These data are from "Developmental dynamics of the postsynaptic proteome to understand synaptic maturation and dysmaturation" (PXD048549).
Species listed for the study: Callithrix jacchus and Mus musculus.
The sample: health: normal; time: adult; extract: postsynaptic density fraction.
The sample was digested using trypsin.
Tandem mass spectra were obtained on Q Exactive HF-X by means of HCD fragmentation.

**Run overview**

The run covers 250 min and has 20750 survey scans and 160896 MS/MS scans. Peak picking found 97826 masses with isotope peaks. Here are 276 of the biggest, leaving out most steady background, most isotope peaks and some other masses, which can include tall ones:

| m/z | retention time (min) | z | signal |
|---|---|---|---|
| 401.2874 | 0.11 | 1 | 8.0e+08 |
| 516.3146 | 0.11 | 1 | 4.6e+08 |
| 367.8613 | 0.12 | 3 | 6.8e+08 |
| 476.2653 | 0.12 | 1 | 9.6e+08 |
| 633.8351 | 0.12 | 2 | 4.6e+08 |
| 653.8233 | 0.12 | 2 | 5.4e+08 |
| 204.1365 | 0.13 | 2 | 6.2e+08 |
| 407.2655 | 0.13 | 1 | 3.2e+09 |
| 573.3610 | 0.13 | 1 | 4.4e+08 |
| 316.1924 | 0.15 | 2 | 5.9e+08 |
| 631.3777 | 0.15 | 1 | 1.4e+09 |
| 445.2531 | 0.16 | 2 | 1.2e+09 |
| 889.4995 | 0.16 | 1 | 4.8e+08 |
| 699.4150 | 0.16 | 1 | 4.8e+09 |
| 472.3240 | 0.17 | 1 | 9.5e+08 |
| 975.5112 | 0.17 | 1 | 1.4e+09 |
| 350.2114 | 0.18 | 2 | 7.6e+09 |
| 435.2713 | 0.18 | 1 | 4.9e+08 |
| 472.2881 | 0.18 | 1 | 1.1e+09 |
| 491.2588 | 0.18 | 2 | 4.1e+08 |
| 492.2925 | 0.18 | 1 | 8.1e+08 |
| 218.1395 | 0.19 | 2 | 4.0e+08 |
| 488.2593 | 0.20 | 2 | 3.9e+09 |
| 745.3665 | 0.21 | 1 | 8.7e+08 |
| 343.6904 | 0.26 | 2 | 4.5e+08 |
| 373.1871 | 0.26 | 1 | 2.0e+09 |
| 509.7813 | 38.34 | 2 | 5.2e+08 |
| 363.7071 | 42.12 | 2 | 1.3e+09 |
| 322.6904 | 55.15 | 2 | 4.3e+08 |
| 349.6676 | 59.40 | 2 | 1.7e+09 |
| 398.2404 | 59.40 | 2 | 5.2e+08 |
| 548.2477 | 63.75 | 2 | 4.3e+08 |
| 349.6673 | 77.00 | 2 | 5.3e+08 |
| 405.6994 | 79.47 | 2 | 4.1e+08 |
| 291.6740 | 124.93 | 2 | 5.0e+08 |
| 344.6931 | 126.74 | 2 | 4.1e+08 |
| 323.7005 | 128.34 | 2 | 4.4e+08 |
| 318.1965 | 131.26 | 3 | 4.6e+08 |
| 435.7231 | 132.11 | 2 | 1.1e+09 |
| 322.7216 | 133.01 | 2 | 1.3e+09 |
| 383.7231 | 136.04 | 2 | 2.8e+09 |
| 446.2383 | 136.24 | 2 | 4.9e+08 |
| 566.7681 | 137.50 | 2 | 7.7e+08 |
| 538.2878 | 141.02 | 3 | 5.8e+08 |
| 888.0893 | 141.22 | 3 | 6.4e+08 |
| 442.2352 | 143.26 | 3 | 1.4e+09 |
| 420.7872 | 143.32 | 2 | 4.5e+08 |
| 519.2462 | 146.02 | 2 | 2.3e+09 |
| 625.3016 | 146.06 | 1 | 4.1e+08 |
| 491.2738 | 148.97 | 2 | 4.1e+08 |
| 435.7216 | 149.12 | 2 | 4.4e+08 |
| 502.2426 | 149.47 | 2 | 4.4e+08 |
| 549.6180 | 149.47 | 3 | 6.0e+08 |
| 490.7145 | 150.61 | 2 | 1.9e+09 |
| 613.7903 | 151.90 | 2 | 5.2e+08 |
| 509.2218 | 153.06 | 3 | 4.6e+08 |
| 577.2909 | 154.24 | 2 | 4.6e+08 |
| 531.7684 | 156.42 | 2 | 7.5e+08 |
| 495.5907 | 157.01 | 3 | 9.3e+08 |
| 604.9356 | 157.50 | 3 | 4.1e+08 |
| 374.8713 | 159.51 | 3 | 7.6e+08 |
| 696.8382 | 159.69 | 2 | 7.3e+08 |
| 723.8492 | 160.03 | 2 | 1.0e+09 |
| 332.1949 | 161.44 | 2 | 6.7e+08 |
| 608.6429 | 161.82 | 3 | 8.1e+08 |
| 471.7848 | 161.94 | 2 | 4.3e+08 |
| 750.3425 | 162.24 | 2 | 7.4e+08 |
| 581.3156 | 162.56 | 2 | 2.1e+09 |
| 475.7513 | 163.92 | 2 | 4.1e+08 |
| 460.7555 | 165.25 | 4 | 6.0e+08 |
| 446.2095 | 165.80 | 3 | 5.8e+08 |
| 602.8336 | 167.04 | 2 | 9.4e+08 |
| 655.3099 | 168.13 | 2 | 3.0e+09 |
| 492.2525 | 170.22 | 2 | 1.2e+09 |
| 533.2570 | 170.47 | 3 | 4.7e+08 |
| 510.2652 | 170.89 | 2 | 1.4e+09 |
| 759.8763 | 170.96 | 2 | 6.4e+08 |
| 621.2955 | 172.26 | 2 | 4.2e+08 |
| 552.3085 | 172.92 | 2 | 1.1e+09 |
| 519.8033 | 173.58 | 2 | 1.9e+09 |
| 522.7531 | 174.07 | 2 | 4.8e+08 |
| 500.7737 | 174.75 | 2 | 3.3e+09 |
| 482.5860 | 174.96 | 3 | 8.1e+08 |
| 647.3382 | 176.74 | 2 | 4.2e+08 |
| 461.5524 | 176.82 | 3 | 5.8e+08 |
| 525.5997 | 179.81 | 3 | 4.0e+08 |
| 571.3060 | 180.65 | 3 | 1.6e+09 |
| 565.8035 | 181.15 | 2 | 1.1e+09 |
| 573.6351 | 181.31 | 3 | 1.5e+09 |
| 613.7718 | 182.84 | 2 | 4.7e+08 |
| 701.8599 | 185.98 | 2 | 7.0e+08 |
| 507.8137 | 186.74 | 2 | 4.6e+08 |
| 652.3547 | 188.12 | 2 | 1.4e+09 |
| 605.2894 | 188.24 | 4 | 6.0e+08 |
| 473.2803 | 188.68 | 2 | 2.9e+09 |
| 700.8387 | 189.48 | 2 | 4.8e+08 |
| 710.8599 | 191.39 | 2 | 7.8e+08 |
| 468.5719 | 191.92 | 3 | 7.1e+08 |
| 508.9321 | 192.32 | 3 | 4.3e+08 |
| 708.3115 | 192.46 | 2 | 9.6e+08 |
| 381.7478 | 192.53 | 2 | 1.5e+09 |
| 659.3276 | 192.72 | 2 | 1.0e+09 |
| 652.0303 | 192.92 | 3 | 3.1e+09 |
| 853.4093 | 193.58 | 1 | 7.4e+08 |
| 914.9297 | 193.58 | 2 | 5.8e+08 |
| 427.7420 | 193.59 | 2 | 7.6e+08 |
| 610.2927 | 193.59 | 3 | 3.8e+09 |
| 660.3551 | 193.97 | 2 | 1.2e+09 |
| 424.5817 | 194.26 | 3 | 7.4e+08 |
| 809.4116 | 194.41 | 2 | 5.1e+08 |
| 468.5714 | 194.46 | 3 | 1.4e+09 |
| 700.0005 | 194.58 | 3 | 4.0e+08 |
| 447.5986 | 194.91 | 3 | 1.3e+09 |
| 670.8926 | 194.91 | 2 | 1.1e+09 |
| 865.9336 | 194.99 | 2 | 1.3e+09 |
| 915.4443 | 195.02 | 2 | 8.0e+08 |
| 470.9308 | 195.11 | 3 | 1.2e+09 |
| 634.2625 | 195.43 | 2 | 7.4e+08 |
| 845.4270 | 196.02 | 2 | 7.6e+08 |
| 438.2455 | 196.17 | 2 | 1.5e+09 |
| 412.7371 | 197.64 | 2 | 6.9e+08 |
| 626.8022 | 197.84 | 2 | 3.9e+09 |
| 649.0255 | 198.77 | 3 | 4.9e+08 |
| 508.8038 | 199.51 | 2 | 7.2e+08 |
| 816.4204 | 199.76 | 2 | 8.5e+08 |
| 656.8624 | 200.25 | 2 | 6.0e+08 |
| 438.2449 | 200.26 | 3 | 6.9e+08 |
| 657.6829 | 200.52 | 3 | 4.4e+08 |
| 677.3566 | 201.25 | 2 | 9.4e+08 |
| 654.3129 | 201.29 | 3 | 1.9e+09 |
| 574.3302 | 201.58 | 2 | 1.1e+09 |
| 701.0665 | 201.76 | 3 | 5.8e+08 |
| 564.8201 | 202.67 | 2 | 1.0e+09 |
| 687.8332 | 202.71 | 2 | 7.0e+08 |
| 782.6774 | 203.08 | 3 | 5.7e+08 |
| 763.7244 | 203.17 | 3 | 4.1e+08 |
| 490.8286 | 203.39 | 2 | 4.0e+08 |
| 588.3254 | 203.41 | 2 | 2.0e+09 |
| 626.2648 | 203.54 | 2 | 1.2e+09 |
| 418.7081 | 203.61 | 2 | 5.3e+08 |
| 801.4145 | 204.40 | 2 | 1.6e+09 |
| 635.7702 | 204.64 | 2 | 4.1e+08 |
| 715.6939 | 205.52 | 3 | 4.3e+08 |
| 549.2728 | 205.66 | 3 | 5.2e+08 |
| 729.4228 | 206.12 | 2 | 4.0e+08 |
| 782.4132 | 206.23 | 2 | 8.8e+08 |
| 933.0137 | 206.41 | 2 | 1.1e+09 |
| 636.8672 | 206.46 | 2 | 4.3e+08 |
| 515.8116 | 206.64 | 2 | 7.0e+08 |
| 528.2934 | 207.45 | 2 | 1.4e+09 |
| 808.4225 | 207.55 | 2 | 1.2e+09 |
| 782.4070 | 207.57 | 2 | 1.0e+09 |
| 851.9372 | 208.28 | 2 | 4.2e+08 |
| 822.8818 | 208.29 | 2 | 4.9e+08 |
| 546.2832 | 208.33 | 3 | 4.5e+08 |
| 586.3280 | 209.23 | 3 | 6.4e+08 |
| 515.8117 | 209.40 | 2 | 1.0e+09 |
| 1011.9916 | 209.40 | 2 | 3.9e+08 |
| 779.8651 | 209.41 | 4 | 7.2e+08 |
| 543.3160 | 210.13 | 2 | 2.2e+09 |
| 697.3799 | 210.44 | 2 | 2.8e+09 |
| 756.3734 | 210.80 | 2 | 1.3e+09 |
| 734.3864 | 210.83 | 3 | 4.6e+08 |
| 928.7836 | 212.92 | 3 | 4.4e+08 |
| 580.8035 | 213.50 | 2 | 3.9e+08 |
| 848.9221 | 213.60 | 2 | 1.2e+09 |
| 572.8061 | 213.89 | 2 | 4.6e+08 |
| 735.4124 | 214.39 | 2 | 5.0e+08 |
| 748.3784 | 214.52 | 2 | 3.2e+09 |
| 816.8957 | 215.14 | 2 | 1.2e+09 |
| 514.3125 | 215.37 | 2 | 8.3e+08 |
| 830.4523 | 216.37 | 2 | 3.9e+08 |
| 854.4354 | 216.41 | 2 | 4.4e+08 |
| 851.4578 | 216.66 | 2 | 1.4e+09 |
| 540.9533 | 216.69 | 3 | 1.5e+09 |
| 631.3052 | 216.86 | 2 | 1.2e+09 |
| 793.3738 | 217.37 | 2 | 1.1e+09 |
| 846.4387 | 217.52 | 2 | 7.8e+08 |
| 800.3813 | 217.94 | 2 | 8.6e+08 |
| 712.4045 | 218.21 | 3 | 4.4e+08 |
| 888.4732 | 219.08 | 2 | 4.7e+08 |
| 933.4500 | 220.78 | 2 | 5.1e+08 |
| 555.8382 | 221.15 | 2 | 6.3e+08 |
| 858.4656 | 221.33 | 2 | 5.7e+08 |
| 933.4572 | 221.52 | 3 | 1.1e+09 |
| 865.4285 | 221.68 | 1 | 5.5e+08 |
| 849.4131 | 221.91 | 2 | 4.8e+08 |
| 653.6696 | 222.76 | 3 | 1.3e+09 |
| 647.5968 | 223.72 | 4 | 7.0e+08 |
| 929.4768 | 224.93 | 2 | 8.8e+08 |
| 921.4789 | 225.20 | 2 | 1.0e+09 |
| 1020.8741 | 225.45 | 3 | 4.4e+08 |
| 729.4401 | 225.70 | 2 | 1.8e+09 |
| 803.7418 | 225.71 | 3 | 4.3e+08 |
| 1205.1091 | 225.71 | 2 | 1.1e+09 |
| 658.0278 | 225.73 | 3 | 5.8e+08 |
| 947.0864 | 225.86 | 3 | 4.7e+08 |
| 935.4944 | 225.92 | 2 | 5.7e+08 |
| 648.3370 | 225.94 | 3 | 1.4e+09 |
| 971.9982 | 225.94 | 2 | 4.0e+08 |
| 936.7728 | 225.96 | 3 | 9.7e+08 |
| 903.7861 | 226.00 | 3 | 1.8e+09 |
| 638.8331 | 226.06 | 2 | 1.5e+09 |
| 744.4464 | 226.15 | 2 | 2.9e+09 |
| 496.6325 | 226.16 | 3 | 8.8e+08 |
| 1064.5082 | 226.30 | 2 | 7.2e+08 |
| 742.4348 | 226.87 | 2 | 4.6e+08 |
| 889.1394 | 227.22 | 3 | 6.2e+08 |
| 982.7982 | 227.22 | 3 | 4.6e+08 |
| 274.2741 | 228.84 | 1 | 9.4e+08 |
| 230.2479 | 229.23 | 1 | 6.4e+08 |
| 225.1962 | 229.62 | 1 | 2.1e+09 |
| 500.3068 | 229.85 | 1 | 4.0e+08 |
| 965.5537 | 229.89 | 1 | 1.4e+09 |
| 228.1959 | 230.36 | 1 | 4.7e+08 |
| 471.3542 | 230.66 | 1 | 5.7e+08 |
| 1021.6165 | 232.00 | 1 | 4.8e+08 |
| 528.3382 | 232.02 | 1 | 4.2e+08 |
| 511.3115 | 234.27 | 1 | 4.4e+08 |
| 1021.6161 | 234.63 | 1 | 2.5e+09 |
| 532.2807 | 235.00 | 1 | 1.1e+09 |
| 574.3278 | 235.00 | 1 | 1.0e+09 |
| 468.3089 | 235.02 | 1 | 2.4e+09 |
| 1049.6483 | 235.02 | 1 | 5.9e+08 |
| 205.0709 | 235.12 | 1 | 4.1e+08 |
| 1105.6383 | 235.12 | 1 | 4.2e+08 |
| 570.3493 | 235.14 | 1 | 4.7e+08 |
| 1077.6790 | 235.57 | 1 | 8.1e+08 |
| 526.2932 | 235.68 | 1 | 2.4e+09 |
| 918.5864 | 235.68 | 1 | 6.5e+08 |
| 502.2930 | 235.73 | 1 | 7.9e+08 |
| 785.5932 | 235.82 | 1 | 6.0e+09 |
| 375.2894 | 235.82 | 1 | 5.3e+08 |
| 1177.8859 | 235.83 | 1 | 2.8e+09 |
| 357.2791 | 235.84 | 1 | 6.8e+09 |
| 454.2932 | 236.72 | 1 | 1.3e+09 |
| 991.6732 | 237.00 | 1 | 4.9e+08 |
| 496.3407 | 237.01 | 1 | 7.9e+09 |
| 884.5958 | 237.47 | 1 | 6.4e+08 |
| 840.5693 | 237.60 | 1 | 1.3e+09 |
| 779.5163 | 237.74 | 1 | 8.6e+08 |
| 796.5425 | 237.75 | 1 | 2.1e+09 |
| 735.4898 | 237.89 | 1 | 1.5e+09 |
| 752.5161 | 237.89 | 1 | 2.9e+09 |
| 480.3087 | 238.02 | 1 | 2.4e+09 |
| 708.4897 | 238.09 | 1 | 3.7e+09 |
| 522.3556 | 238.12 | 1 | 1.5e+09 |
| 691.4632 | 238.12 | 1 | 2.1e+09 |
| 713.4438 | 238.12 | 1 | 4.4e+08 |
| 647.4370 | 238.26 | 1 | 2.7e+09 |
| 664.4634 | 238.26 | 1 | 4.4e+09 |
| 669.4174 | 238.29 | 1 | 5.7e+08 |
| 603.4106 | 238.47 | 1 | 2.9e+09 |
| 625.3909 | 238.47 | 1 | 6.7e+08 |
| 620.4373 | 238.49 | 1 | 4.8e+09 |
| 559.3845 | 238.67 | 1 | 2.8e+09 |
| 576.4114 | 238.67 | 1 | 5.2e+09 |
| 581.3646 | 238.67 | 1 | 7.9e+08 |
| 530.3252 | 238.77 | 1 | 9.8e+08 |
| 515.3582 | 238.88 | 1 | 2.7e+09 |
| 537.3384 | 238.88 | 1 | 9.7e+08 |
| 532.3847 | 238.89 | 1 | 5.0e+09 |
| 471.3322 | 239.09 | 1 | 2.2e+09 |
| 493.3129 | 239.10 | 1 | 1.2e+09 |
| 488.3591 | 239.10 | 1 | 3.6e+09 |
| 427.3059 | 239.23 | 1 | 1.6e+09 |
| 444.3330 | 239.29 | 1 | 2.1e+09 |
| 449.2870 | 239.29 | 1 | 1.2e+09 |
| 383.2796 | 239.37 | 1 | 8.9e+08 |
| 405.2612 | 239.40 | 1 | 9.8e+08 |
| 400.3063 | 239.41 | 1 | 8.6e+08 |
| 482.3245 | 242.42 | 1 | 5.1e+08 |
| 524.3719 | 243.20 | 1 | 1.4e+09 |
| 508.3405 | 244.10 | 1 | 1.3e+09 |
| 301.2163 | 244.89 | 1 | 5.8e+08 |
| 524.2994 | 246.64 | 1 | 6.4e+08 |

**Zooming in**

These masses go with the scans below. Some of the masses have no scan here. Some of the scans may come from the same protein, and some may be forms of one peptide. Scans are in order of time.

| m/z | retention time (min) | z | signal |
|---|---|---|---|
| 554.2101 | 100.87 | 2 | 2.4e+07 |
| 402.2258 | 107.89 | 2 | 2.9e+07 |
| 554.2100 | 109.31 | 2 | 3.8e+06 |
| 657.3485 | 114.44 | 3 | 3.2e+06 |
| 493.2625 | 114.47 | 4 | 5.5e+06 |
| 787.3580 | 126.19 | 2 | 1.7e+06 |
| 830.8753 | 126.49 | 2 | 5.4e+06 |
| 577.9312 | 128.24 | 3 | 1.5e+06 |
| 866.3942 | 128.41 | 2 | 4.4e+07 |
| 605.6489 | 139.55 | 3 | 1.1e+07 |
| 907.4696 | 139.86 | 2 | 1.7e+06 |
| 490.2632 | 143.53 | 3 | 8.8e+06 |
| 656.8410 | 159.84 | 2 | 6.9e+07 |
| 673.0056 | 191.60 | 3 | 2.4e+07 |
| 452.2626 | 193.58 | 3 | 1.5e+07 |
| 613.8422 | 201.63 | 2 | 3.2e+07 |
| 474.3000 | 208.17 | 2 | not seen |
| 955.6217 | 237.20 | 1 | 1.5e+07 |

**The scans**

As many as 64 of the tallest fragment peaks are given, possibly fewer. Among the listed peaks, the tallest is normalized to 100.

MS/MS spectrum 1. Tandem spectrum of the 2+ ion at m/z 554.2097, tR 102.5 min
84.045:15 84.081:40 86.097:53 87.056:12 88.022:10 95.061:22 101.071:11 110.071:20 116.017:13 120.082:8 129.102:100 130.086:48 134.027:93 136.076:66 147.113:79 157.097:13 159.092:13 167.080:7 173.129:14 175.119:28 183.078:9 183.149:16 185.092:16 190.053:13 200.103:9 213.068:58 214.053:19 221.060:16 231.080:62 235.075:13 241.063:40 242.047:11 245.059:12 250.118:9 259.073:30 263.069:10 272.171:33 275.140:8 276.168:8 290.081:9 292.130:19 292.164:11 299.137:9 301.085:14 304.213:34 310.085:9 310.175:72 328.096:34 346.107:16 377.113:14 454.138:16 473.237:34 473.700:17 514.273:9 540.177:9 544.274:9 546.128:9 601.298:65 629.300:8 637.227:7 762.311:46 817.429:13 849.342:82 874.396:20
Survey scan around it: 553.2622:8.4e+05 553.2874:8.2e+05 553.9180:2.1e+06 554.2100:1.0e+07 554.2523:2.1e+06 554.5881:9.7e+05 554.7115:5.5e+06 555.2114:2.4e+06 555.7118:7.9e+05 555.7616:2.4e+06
Labelled peaks:
y1-18	129.102
a1	134.027
y7	849.342
y1	147.113
y2	310.175
Y immonium	136.076
y5	601.298
a2	231.080
y1-17	130.086
y6	762.311
b2-18	241.063
K-17 immonium	84.081
y3	473.237
b3-18	328.096
b2	259.073
internal GAY	292.130
y8^2	473.700
b3	346.107
internal PS	185.092
internal SC(cm)GA	377.113
internal PS-28	157.097
y2-18	292.164
y4	544.274
internal C(cm)GA	290.081
b5-18	546.128
internal PSC(cm)GAY	637.227
internal PS-18	167.080
Call: C(cm)PSC(cm)GAYYK (prob. 99%)

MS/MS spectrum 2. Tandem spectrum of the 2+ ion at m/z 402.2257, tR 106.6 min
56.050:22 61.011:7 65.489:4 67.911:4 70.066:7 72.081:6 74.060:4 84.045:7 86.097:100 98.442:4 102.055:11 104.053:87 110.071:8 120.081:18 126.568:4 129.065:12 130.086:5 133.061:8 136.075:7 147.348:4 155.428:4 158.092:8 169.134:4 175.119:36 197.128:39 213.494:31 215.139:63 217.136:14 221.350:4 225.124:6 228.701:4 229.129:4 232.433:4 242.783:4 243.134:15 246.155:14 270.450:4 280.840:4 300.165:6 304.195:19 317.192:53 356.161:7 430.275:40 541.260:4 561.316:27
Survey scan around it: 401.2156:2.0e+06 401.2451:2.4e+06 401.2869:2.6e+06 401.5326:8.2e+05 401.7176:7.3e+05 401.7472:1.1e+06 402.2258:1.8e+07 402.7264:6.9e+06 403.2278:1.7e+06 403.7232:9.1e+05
Labelled peaks:
L/I immonium	86.097
M immonium	104.053
a2	215.139
y3	317.192
y4	430.275
y1	175.119
y5	561.316
b2	243.134
y2	246.155
a1	102.055
y1-17	158.092
E-18 immonium	84.045
b3-18	356.161
y3-17	300.165
b2-18	225.124
y2-17	229.129
Call: EIMLAAR (prob. 99%)

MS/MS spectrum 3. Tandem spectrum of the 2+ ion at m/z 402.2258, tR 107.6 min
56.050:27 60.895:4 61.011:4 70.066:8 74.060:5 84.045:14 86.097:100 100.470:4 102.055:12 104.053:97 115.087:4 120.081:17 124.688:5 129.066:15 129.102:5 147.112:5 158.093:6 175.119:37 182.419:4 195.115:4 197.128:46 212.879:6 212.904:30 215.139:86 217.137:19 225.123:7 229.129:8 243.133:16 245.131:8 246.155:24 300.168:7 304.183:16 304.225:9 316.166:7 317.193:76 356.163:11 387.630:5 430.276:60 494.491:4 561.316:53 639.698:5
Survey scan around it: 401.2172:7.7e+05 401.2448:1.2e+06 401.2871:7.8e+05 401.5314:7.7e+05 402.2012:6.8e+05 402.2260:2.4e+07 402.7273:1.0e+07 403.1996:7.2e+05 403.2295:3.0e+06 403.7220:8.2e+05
The same precursor as scan 2. The peaks in common include scan 2's b2, y1, y2, y3, y4 and y5.
Labelled peaks:
L/I immonium	86.097
M immonium	104.053
a2	215.139
y3	317.193
y4	430.276
y5	561.316
y1	175.119
y2	246.155
internal IM-28	217.137
b2	243.133
E-18 immonium	84.045
a1	102.055
b3-18	356.163
internal IM	245.131
y2-17	229.129
y3-17	300.168
internal MLA	316.166
b2-18	225.123
y1-17	158.093
Call: EIMLAAR (prob. 98%)

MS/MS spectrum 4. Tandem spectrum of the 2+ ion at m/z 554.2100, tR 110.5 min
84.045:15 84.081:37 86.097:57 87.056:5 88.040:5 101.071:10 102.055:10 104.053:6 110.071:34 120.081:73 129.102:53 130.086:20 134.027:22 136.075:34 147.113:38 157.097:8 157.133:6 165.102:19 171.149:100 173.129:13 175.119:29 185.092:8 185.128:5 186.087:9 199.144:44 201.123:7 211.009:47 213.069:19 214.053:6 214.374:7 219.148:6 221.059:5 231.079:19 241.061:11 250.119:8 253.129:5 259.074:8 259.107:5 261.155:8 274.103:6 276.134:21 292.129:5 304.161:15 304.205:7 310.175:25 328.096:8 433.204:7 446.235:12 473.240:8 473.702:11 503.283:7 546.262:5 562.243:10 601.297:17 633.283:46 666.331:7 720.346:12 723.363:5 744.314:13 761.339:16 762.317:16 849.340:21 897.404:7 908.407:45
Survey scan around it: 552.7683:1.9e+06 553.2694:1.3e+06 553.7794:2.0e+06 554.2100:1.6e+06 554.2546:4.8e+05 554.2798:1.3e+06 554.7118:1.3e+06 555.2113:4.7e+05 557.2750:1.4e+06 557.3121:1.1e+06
Same precursor as scan 1, but 8 min later. The peaks in common include scan 1's b2, y1, y2, y3, y5, y6, y7 and y8^2.
Labelled peaks:
y1-18	129.102
y1	147.113
K-17 immonium	84.081
Y immonium	136.075
y2	310.175
a1	134.027
y7	849.340
y1-17	130.086
a2	231.079
y5	601.297
y6	762.317
b2-18	241.061
y8^2	473.702
b2	259.074
b3-18	328.096
y3	473.240
internal GAY	292.129
Call: C(cm)PSC(cm)GAYYK (prob. 99%)
Apparently also in the isolation window: VVFQAEEER (2+), giving y1 175.119, b2 199.144, y2 304.161, y3 433.204, y4 562.243, y5 633.283, y6 761.339, y7 908.407

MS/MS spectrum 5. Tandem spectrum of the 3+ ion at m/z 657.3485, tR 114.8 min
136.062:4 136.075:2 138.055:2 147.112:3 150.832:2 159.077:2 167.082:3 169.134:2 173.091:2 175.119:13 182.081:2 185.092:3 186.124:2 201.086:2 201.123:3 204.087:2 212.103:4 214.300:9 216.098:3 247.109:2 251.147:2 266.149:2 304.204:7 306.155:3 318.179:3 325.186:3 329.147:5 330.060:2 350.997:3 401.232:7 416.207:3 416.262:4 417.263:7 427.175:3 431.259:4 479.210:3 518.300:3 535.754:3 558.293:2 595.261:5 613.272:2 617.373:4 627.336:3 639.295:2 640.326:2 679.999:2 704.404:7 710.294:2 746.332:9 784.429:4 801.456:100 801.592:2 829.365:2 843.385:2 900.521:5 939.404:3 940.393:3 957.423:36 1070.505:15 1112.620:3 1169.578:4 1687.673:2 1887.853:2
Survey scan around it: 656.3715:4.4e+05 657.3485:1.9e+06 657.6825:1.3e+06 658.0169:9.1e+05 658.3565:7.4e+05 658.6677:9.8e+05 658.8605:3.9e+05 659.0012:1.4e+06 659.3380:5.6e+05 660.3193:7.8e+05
Labelled peaks:
y7	801.456
b10	957.423
b11	1070.505
y1	175.119
b8	746.332
y6	704.404
y3	417.263
y7^2	401.232
y8	900.521
b12	1169.578
internal PN	212.103
y5	617.373
y7-17	784.429
internal PS-18	167.082
y4	518.300
b3	216.098
internal PNL	325.186
internal PS	185.092
internal VT	201.123
b10-17	940.393
b10-18	939.404
b11^2	535.754
b10^2	479.210
b9	843.385
internal AS	159.077
Call: GASGTKEDPNLVPSVTNKR (prob. 99%)

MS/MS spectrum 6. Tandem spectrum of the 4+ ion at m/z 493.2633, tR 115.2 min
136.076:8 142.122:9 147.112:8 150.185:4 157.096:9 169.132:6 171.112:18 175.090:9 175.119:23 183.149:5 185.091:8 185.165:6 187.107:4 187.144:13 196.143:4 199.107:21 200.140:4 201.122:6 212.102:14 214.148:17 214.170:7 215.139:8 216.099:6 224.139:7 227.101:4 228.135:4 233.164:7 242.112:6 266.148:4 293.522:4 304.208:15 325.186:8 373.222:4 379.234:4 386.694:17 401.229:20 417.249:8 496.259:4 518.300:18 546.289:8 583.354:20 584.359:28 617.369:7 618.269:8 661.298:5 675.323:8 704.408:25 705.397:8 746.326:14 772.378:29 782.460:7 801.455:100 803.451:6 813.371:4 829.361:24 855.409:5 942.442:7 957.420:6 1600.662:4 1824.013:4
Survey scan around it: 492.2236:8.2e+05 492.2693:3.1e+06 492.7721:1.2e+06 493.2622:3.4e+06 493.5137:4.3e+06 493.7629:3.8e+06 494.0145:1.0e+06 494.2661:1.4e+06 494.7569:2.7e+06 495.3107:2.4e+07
The same neutral mass as scan 5, at another charge and at about the same time. Recurring here: scan 5's b8, b10, y1, y4, y5, y6, y7 and y7^2.
Labelled peaks:
y7	801.455
y6	704.408
y1	175.119
y7^2	401.229
y4	518.300
b8	746.326
y3	417.249
internal PNL	325.186
y5	617.369
b10	957.420
b3	216.099
Call: GASGTKEDPNLVPSVTNKR (prob. 99%)

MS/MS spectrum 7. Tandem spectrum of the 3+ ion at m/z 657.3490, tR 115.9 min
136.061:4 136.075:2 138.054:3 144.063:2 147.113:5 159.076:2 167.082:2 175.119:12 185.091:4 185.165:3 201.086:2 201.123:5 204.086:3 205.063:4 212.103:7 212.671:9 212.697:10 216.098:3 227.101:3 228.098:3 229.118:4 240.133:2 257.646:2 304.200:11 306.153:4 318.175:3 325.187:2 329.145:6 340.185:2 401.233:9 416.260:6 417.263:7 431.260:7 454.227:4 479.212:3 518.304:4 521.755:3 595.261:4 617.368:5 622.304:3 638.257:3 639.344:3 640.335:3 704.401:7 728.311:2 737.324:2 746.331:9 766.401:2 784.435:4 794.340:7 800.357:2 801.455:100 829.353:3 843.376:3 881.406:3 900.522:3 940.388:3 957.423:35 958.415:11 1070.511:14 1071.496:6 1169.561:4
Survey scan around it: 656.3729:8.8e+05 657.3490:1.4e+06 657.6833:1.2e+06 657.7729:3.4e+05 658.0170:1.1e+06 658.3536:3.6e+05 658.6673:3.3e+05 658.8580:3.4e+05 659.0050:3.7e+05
Same neutral mass as scan 6, in a different charge state. The peaks in common include that scan's b8, b10, y1, y4, y5, y6, y7 and y7^2.
Labelled peaks:
y7	801.455
b10	957.423
b11	1070.511
y1	175.119
b8	746.331
y7^2	401.233
y6	704.401
internal PN	212.103
y3	417.263
internal VT	201.123
y5	617.368
internal PS	185.091
b12	1169.561
y4	518.304
y7-17	784.435
b3	216.098
y8	900.522
b9	843.376
b10^2	479.212
b10-17	940.388
b8-18	728.311
internal PS-18	167.082
internal PNL	325.187
internal AS	159.076
Call: GASGTKEDPNLVPSVTNKR (prob. 99%)

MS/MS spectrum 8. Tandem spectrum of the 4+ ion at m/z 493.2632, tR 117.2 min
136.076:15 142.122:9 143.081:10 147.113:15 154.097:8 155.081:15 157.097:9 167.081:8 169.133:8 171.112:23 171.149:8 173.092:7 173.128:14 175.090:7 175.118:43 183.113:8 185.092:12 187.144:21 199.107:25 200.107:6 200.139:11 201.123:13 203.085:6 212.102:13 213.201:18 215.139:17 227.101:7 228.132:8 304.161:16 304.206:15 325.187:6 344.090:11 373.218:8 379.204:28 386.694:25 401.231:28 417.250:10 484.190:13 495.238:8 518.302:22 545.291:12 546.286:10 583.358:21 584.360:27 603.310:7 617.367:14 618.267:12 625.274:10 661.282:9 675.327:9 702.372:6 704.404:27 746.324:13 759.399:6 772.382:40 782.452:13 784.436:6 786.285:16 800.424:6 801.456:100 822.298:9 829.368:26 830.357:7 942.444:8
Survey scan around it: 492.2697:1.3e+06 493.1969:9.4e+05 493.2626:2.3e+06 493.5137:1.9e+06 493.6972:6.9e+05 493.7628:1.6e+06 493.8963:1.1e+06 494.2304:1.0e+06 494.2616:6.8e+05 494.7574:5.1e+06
Same neutral mass as scan 5, at another charge, but 2 min later. Shared peaks include that scan's b8, y1, y4, y5, y6, y7 and y7^2.
Labelled peaks:
y7	801.456
y1	175.118
y7^2	401.231
y6	704.404
y4	518.302
y5	617.367
b8	746.324
y3	417.250
y7-17	784.436
internal PNL	325.187
Call: GASGTKEDPNLVPSVTNKR (prob. 90%)

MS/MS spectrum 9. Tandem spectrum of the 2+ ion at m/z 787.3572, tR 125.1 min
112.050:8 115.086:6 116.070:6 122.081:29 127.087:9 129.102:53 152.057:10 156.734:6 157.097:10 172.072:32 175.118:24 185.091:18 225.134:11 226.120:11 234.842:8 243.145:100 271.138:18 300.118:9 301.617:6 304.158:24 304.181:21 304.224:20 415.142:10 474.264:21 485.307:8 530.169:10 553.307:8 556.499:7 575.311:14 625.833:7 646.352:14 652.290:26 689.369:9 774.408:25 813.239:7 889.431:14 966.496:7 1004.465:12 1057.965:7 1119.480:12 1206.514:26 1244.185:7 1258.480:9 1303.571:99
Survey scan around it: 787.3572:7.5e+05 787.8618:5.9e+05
Labelled peaks:
a4	243.145
y12	1303.571
internal GV-28	129.102
b3	172.072
y12^2	652.290
y11	1206.514
y7	774.408
y1	175.118
y2	304.158
y4	474.264
internal PS	185.091
b4	271.138
y8	889.431
y5	575.311
y6	646.352
y10	1119.480
y9	1004.465
internal PSDDD	530.169
internal PSDD	415.142
internal GV	157.097
internal PSD	300.118
Call: GGGVPSDDDQATGLER (prob. 99%)

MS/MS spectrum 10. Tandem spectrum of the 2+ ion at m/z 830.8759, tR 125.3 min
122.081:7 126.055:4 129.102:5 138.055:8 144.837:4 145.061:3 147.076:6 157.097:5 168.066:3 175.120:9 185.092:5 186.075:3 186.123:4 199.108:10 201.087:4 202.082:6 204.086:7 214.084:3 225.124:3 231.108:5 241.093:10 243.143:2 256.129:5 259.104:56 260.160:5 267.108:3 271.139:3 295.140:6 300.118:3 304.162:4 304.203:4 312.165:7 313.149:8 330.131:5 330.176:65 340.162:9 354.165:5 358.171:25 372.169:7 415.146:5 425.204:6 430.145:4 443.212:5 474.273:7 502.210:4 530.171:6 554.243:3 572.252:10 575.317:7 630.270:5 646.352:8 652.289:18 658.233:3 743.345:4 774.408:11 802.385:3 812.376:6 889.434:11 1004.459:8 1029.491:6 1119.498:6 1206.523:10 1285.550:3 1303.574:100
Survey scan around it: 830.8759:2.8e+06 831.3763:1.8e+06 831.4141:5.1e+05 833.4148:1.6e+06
Compared with scan 9, the neutral mass is about 87.04 Da heavier. Shared peaks include scan 9's y6, y7, y8, y9, y10, y11, y12 and y12^2. Moved by the same mass: that scan's b3 to 259.104 (b4 here), b4 to 358.171 (b5 here).
Labelled peaks:
y12	1303.574
a5	330.176
b4	259.104
b5	358.171
y12^2	652.289
y7	774.408
y8	889.434
b4-18	241.093
y11	1206.523
y1	175.120
b5-18	340.162
y6	646.352
y9	1004.459
y5	575.317
y4	474.273
internal PSDDD	530.171
y10	1119.498
b3	202.082
a4	231.108
internal PS	185.092
internal GV-28	129.102
internal PSDD	415.146
internal GV	157.097
y2	304.162
internal PSD	300.118
internal GGGV	271.139
b2	145.061
y12-18	1285.550
internal PSDDDQ	658.233
Call: SGGGVPSDDDQATGLER (prob. 99%)

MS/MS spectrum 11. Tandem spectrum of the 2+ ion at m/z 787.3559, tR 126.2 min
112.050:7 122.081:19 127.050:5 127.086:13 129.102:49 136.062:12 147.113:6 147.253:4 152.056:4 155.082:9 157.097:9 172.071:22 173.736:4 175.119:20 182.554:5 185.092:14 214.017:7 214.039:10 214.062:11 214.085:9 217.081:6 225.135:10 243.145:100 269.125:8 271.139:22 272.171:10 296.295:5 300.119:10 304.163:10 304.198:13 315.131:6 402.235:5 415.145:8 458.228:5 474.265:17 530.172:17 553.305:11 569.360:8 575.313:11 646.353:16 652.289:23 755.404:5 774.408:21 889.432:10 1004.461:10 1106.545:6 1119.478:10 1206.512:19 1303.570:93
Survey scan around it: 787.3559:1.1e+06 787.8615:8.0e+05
Same precursor as scan 9. Recurring here: scan 9's y6, y7, y8, y9, y10, y11, y12 and y12^2.
Labelled peaks:
a4	243.145
y12	1303.570
internal GV-28	129.102
y12^2	652.289
b3	172.071
b4	271.139
y7	774.408
y1	175.119
y11	1206.512
internal PSDDD	530.172
y4	474.265
y6	646.353
internal PS	185.092
y5	575.313
y2	304.163
y8	889.432
internal PSD	300.119
y10	1119.478
y9	1004.461
internal GV	157.097
internal PSDD	415.145
internal DQA	315.131
Call: GGGVPSDDDQATGLER (prob. 99%)

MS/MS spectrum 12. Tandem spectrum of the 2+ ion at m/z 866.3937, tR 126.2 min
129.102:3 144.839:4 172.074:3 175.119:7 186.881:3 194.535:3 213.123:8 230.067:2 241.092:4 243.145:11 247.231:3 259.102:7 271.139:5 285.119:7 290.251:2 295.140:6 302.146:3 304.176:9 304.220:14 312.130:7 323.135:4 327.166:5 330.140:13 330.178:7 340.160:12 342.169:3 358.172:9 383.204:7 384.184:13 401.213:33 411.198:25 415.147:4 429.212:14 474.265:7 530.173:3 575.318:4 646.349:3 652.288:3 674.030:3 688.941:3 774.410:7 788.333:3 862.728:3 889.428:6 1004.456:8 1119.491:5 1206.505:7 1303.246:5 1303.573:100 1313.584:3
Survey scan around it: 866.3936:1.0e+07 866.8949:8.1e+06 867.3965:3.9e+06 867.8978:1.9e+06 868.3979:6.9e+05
Against scan 10, the neutral mass is about 71.04 Da heavier. The peaks in common include that scan's y6, y7, y8, y9, y10, y11, y12 and y12^2. Moved by the same mass: scan 10's b4 to 330.140 (b5 here), b5 to 429.212 (b6 here).
Labelled peaks:
y12	1303.573
a6	401.213
b6-18	411.198
b6	429.212
b5	330.140
internal QATG	358.172
y9	1004.456
b5-18	312.130
y11	1206.505
y1	175.119
y7	774.410
y4	474.265
internal SGGG	259.102
y8	889.428
internal GGGV	271.139
y10	1119.491
y5	575.318
internal PSDD	415.147
y6	646.349
internal PSDDD	530.173
y12^2	652.288
a5	302.146
Call: ASGGGVPSDDDQATGLER (prob. 99%)

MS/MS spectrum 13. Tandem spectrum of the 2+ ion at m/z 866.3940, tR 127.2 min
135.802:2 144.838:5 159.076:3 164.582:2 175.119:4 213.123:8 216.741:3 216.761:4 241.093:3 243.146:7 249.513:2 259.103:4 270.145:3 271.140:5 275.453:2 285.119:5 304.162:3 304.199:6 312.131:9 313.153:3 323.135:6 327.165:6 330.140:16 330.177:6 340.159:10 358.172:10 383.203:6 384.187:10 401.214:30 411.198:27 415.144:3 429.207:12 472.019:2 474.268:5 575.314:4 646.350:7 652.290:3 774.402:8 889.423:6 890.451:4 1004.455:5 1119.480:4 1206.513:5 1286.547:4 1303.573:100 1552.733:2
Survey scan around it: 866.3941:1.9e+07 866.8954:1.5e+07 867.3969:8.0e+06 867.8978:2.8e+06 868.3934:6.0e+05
Same precursor as scan 12. Recurring here: that scan's y6, y7, y8, y9, y10, y11, y12 and y12^2.
Labelled peaks:
y12	1303.573
a6	401.214
b6-18	411.198
b5	330.140
b6	429.207
internal QATG	358.172
b5-18	312.131
y7	774.402
y6	646.350
y8	889.423
y4	474.268
y11	1206.513
y9	1004.455
internal GGGV	271.140
y12-17	1286.547
y1	175.119
y10	1119.480
y5	575.314
internal SGGG	259.103
b2	159.076
y12^2	652.290
y2	304.162
internal PSDD	415.144
Call: ASGGGVPSDDDQATGLER (prob. 99%)

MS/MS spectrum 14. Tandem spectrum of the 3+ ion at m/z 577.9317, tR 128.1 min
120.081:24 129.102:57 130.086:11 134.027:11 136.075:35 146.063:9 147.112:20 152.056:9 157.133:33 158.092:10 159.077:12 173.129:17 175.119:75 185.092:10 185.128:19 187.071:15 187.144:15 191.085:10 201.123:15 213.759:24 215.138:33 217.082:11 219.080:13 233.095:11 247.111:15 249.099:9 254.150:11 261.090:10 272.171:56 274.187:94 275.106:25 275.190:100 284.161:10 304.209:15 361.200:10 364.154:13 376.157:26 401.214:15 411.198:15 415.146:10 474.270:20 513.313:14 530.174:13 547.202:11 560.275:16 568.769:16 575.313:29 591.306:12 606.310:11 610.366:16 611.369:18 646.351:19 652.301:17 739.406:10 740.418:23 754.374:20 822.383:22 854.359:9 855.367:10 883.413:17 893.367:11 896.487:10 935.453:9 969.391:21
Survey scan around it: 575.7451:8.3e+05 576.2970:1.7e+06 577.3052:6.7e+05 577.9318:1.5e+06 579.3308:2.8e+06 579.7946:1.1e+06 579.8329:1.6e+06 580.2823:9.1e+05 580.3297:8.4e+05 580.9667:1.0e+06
Same neutral mass as scan 13, at another charge. The peaks in common include that scan's b2, y1, y4, y5, y6 and y12^2.
Labelled peaks:
y1	175.119
y5	575.313
y4	474.270
y6	646.351
y12^2	652.301
b6-18	411.198
b2	159.077
y1-17	158.092
Call: ASGGGVPSDDDQATGLER (prob. 90%)

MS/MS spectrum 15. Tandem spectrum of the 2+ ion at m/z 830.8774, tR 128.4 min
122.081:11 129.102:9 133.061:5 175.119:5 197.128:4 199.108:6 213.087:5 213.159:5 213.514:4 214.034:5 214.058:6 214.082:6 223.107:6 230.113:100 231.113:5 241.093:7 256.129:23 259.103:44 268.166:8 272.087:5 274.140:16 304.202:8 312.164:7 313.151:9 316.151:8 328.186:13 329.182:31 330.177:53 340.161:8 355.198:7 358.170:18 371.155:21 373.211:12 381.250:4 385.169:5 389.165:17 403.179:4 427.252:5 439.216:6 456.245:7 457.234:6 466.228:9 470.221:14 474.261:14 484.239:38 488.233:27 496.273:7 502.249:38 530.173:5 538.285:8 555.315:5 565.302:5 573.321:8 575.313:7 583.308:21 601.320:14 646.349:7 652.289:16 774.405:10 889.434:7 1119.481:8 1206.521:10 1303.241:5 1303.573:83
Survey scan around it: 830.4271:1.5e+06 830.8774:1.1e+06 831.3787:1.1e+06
Same precursor as scan 10, but 3 min later. The peaks in common include scan 10's y5, y6, y7, y8, y10, y11, y12 and y12^2.
Labelled peaks:
internal ATG	230.113
y12	1303.573
a5	330.177
b4	259.103
b5	358.170
y12^2	652.289
y4	474.261
y7	774.405
y11	1206.521
y10	1119.481
b5-18	340.161
y6	646.349
b4-18	241.093
y5	575.313
y8	889.434
y4-17	457.234
y1	175.119
internal PSDDD	530.173
Call: SGGGVPSDDDQATGLER (prob. 99%)

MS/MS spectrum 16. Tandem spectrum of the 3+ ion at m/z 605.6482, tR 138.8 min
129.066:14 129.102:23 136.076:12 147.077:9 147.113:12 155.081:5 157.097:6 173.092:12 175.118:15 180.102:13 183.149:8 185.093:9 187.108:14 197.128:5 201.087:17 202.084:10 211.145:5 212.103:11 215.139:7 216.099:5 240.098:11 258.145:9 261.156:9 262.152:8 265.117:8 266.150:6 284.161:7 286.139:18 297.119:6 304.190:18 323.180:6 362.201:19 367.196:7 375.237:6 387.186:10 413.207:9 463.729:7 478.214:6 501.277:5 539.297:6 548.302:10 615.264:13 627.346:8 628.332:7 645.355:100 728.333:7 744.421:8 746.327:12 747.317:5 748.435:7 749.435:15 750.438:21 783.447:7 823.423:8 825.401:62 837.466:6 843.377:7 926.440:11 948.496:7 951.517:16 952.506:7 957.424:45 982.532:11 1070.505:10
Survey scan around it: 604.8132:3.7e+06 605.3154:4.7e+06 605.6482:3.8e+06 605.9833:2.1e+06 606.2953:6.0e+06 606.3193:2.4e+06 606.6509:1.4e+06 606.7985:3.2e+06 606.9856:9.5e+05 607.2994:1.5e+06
Labelled peaks:
y6	645.355
b17-18^2	825.401
b10	957.424
y1-18	129.102
y3	362.201
b2	129.066
internal SV	187.108
b8	746.327
y1	147.113
y3-17^2	173.092
internal PN	212.103
b11	1070.505
y5	548.302
internal KE	258.145
internal PS	185.093
y2	261.156
y7	744.421
y6-18	627.346
y6-17	628.332
b8-18	728.333
internal VPS	284.161
b9	843.377
internal VPS-18	266.150
internal PS-28	157.097
y6^2	323.180
internal VP	197.128
b3	216.099
Call: GASGTKEDPNLVPSVTNK selected as M+1 (prob. 99%)

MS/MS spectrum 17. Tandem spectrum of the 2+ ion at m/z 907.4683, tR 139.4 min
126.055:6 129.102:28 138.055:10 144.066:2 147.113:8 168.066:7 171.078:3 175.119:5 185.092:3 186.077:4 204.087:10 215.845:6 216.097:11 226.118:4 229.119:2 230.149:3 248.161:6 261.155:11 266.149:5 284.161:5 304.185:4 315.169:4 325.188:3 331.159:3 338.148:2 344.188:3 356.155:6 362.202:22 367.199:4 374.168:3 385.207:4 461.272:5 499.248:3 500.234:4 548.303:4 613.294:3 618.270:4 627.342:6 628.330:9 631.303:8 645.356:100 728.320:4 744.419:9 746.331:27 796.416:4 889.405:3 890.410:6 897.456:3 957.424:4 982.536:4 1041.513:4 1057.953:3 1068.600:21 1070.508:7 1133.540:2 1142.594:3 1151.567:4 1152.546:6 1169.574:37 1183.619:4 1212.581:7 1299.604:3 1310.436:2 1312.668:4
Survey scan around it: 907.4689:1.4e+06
Relative to scan 5, the neutral mass is about 156.10 Da lighter. The peaks in common include scan 5's b3, b8, b10, b11 and b12. Moved by the same mass: that scan's y3 to 261.155 (y2 here), y4 to 362.202 (y3 here), y5 to 461.272 (y4 here), y6 to 548.303 (y5 here), y7 to 645.356 (y6 here).
Labelled peaks:
y6	645.356
b12	1169.574
y1-18	129.102
b8	746.331
y3	362.202
y10	1068.600
y2	261.155
b3	216.097
y6-17	628.330
y7	744.419
b7	631.303
y1	147.113
b11	1070.508
b12-17	1152.546
y6-18	627.342
b5-18	356.155
internal VPS	284.161
y4	461.272
internal VPS-18	266.149
y12	1312.668
b12-18	1151.567
b10	957.424
y11	1183.619
internal PSVT	385.207
y5	548.303
b8-18	728.320
internal PSVTN	499.248
b5	374.168
internal PS	185.092
internal PNL	325.188
internal TK	230.149
b7-18	613.294
y3-18	344.188
Call: GASGTKEDPNLVPSVTNK (prob. 99%)

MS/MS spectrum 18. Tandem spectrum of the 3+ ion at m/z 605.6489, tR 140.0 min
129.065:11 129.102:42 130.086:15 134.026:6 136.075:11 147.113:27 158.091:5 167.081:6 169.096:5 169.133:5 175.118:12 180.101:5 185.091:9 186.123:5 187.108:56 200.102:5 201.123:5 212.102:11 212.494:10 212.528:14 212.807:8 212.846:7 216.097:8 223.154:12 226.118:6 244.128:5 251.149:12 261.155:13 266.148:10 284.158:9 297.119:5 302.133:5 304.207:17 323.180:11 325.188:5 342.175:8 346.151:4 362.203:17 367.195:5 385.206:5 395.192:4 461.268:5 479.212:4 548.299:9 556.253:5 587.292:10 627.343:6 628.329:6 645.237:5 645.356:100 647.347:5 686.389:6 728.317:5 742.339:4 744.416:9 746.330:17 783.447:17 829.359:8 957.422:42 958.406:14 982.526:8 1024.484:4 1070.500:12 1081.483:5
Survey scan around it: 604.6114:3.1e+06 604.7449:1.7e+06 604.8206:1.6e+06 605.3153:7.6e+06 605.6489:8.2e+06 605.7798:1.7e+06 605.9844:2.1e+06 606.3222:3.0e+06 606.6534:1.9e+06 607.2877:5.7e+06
Labelled peaks:
y6	645.356
internal SV	187.108
y1-18	129.102
b10	957.422
y1	147.113
y3	362.203
b8	746.330
y1-17	130.086
y2	261.155
b11	1070.500
internal PN	212.102
y6^2	323.180
b2	129.065
internal VPS-18	266.148
y5	548.299
internal PS	185.091
internal VPS	284.158
y7	744.416
b3	216.097
internal PS-18	167.081
y6-17	628.329
y6-18	627.343
b8-18	728.317
y4	461.268
internal VT	201.123
internal PNL	325.188
internal PSVT	385.206
y2-17	244.128
internal SV-18	169.096
b10^2	479.212
Call: GASGTKEDPNLVPSVTNK selected as M+1 (prob. 99%)

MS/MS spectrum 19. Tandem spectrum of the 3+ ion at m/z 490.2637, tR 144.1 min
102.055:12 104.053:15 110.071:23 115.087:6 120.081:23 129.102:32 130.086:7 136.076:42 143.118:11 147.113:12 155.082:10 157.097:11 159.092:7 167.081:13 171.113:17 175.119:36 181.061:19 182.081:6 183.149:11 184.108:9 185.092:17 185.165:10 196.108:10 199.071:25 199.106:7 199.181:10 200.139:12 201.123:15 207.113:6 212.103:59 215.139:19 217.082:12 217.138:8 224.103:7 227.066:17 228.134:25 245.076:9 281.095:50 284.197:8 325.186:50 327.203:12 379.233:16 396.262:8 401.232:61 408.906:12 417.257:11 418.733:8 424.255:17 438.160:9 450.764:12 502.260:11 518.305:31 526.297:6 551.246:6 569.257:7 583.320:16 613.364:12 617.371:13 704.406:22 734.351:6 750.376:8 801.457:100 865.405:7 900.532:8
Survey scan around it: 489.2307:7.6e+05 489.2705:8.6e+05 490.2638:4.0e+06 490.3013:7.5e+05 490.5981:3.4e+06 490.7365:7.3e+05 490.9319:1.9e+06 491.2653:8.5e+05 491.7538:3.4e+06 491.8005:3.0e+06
Compared with scan 5, the neutral mass is about 501.25 Da lighter. The peaks in common include that scan's y1, y3, y4, y5, y6, y7, y7^2 and y8. Moved by the same mass: that scan's b8 to 245.076 (b2 here), b11 to 569.257 (b5 here).
Labelled peaks:
y7	801.457
y7^2	401.232
internal PNL	325.186
y1	175.119
y4	518.305
y6	704.406
b2-18	227.066
internal PNLV	424.255
y5	617.371
y11^3	408.906
a1	102.055
a2	217.082
y8^2	450.764
internal NLV	327.203
y3	417.257
b2	245.076
b4-18	438.160
y8	900.532
b5	569.257
b5-18	551.246
Call: EDPNLVPSVTNKR (prob. 99%)

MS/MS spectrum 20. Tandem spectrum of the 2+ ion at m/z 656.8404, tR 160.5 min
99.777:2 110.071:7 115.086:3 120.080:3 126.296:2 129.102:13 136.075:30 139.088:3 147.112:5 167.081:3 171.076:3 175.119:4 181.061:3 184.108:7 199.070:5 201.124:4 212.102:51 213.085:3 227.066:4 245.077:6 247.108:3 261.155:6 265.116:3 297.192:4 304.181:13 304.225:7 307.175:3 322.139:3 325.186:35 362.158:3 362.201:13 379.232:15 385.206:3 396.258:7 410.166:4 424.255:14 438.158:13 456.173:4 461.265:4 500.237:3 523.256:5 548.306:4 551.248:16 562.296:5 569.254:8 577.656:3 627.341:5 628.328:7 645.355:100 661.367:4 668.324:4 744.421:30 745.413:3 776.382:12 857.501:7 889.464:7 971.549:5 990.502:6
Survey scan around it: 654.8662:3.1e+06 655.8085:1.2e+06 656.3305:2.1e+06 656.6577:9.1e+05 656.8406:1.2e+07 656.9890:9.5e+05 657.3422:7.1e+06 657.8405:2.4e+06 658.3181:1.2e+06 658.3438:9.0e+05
Relative to scan 19, this peptide measures about 156.10 Da lighter. The peaks in common include that scan's b2 and b5. Moved by the same mass: that scan's y3 to 261.155 (y2 here), y4 to 362.201 (y3 here), y5 to 461.265 (y4 here), y6 to 548.306 (y5 here), y7 to 645.355 (y6 here).
Labelled peaks:
y6	645.355
internal PN	212.102
internal PNL	325.186
y7	744.421
b5-18	551.248
internal PNLV	424.255
b4-18	438.158
y1-18	129.102
y3	362.201
b5	569.254
y8	857.501
internal PN-28	184.108
y6-17	628.328
b2	245.077
y2	261.155
y9	971.549
y1	147.112
y6-18	627.341
b6	668.324
b2-18	227.066
y5	548.306
internal VT	201.124
y4	461.265
b4	456.173
internal DP	213.085
internal PSVT	385.206
Call: EDPNLVPSVTNK (prob. 98%)

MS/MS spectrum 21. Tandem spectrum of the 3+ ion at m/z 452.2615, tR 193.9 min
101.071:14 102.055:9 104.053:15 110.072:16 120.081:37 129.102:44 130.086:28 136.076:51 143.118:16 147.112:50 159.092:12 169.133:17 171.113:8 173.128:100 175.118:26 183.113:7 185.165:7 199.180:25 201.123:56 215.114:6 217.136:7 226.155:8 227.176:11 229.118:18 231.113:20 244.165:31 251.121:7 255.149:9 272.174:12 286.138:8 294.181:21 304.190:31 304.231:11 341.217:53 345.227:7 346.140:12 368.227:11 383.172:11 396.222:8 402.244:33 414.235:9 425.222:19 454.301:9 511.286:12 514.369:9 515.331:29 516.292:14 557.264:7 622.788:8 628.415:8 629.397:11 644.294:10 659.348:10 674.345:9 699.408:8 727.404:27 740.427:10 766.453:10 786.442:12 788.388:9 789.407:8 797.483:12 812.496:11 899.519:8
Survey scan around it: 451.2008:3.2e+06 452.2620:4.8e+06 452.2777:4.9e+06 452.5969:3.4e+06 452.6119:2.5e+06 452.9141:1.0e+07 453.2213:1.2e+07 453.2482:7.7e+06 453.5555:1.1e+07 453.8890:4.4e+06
Labelled peaks:
y3	341.217
Y immonium	136.076
y1	147.112
y1-18	129.102
y2	244.165
y1-17	130.086
b5	511.286
b4	414.235
b6	674.345
b7	788.388
y4	454.301
b4-18	396.222
internal GLD	286.138
y2-18	226.155
y3^2	171.113
Call: KGLDPYNILPPK (prob. 99%)

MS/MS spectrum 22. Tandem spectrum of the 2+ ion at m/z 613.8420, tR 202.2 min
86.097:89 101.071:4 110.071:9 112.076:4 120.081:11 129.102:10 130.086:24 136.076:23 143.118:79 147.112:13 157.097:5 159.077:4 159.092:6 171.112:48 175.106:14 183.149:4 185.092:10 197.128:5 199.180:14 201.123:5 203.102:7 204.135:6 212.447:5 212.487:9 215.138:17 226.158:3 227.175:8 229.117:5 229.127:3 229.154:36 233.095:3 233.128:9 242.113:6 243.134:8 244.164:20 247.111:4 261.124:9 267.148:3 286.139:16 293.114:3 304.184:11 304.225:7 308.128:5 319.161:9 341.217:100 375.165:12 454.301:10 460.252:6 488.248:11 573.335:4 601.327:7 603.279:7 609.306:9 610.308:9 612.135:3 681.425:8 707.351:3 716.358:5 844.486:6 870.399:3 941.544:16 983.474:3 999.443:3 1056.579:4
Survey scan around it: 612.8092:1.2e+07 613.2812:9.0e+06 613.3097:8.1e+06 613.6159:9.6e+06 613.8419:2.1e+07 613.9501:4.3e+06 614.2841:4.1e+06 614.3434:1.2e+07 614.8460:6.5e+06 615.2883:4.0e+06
Compared with scan 21, the neutral mass is about 128.09 Da lighter. Recurring here: scan 21's y1, y2, y3 and y4. Shifted by that mass: that scan's b4 to 286.139 (b3 here).
Labelled peaks:
y3	341.217
L/I immonium	86.097
a2	143.118
b2	171.112
y1-17	130.086
Y immonium	136.076
y2	244.164
b3	286.139
y8	941.544
internal IL-28	199.180
y1	147.112
internal PYN	375.165
internal PYNI	488.248
y1-18	129.102
y4	454.301
internal PY-28	233.128
internal PY	261.124
y6	681.425
internal IL	227.175
y7	844.486
internal LD	229.117
internal LD-28	201.123
y9	1056.579
Call: GLDPYNILPPK (prob. 99%)

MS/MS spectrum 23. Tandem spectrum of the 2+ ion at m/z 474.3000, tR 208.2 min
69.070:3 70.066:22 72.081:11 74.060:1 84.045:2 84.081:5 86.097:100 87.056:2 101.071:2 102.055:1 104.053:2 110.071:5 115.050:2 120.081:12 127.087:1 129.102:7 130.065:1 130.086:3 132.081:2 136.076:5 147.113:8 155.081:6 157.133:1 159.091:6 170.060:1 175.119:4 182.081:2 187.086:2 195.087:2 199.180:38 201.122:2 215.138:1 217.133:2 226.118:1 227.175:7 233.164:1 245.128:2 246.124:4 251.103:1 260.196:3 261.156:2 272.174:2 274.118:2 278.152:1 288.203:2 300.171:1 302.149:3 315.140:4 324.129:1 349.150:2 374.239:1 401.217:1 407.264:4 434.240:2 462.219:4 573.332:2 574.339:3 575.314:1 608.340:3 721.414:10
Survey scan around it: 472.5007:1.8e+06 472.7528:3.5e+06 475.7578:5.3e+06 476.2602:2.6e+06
Labelled peaks:
L/I immonium	86.097
a2	199.180
F immonium	120.081
y1	147.113
b2	227.175
y1-18	129.102
K-17 immonium	84.081
y3	407.264
y1-17	130.086
y2	260.196
y5	608.340
y4^2	261.156
N immonium	87.056
internal SNF	349.150
internal IS	201.122
Call: LIISNFLK (prob. 50%); or LLISNFIK (prob. 50%)
Mass alone cannot separate the I and L versions.

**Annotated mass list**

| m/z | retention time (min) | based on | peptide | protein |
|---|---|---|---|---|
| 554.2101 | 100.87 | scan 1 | C(cm)PSC(cm)GAYYK | COX5B |
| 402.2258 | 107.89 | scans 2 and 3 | EIMLAAR | COX5B |
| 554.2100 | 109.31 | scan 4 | C(cm)PSC(cm)GAYYK | COX5B |
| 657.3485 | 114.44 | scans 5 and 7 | GASGTKEDPNLVPSVTNKR | COX5B |
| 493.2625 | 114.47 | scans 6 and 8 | GASGTKEDPNLVPSVTNKR | COX5B |
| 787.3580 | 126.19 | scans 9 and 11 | GGGVPSDDDQATGLER | COX5B |
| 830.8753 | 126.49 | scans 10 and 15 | SGGGVPSDDDQATGLER | COX5B |
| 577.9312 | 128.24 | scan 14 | ASGGGVPSDDDQATGLER | COX5B |
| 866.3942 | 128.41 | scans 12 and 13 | ASGGGVPSDDDQATGLER | COX5B |
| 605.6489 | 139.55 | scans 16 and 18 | GASGTKEDPNLVPSVTNK selected as M+1 | COX5B |
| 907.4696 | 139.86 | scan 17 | GASGTKEDPNLVPSVTNK | COX5B |
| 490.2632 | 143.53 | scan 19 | EDPNLVPSVTNKR | COX5B |
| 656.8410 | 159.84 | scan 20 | EDPNLVPSVTNK | COX5B |
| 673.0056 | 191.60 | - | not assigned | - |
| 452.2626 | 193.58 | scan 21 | KGLDPYNILPPK | COX5B |
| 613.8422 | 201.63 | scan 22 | GLDPYNILPPK | COX5B |
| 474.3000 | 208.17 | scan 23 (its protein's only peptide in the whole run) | LIISNFLK (I or L uncertain) | Upp2 (or a close relative) (rests on one peptide) |
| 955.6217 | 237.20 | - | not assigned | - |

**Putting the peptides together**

- Scans 1, 2, 3, 4, 5, 6, 7, 8, 9, 10, 11, 12, 13, 14, 15, 16, 17, 18, 19, 20, 21 and 22: 11 peptides of Cytochrome c oxidase subunit 5B, mitochondrial (COX5B, F7IRX3). These scans cover residues 85-140 and 166-174 of its 182 residues.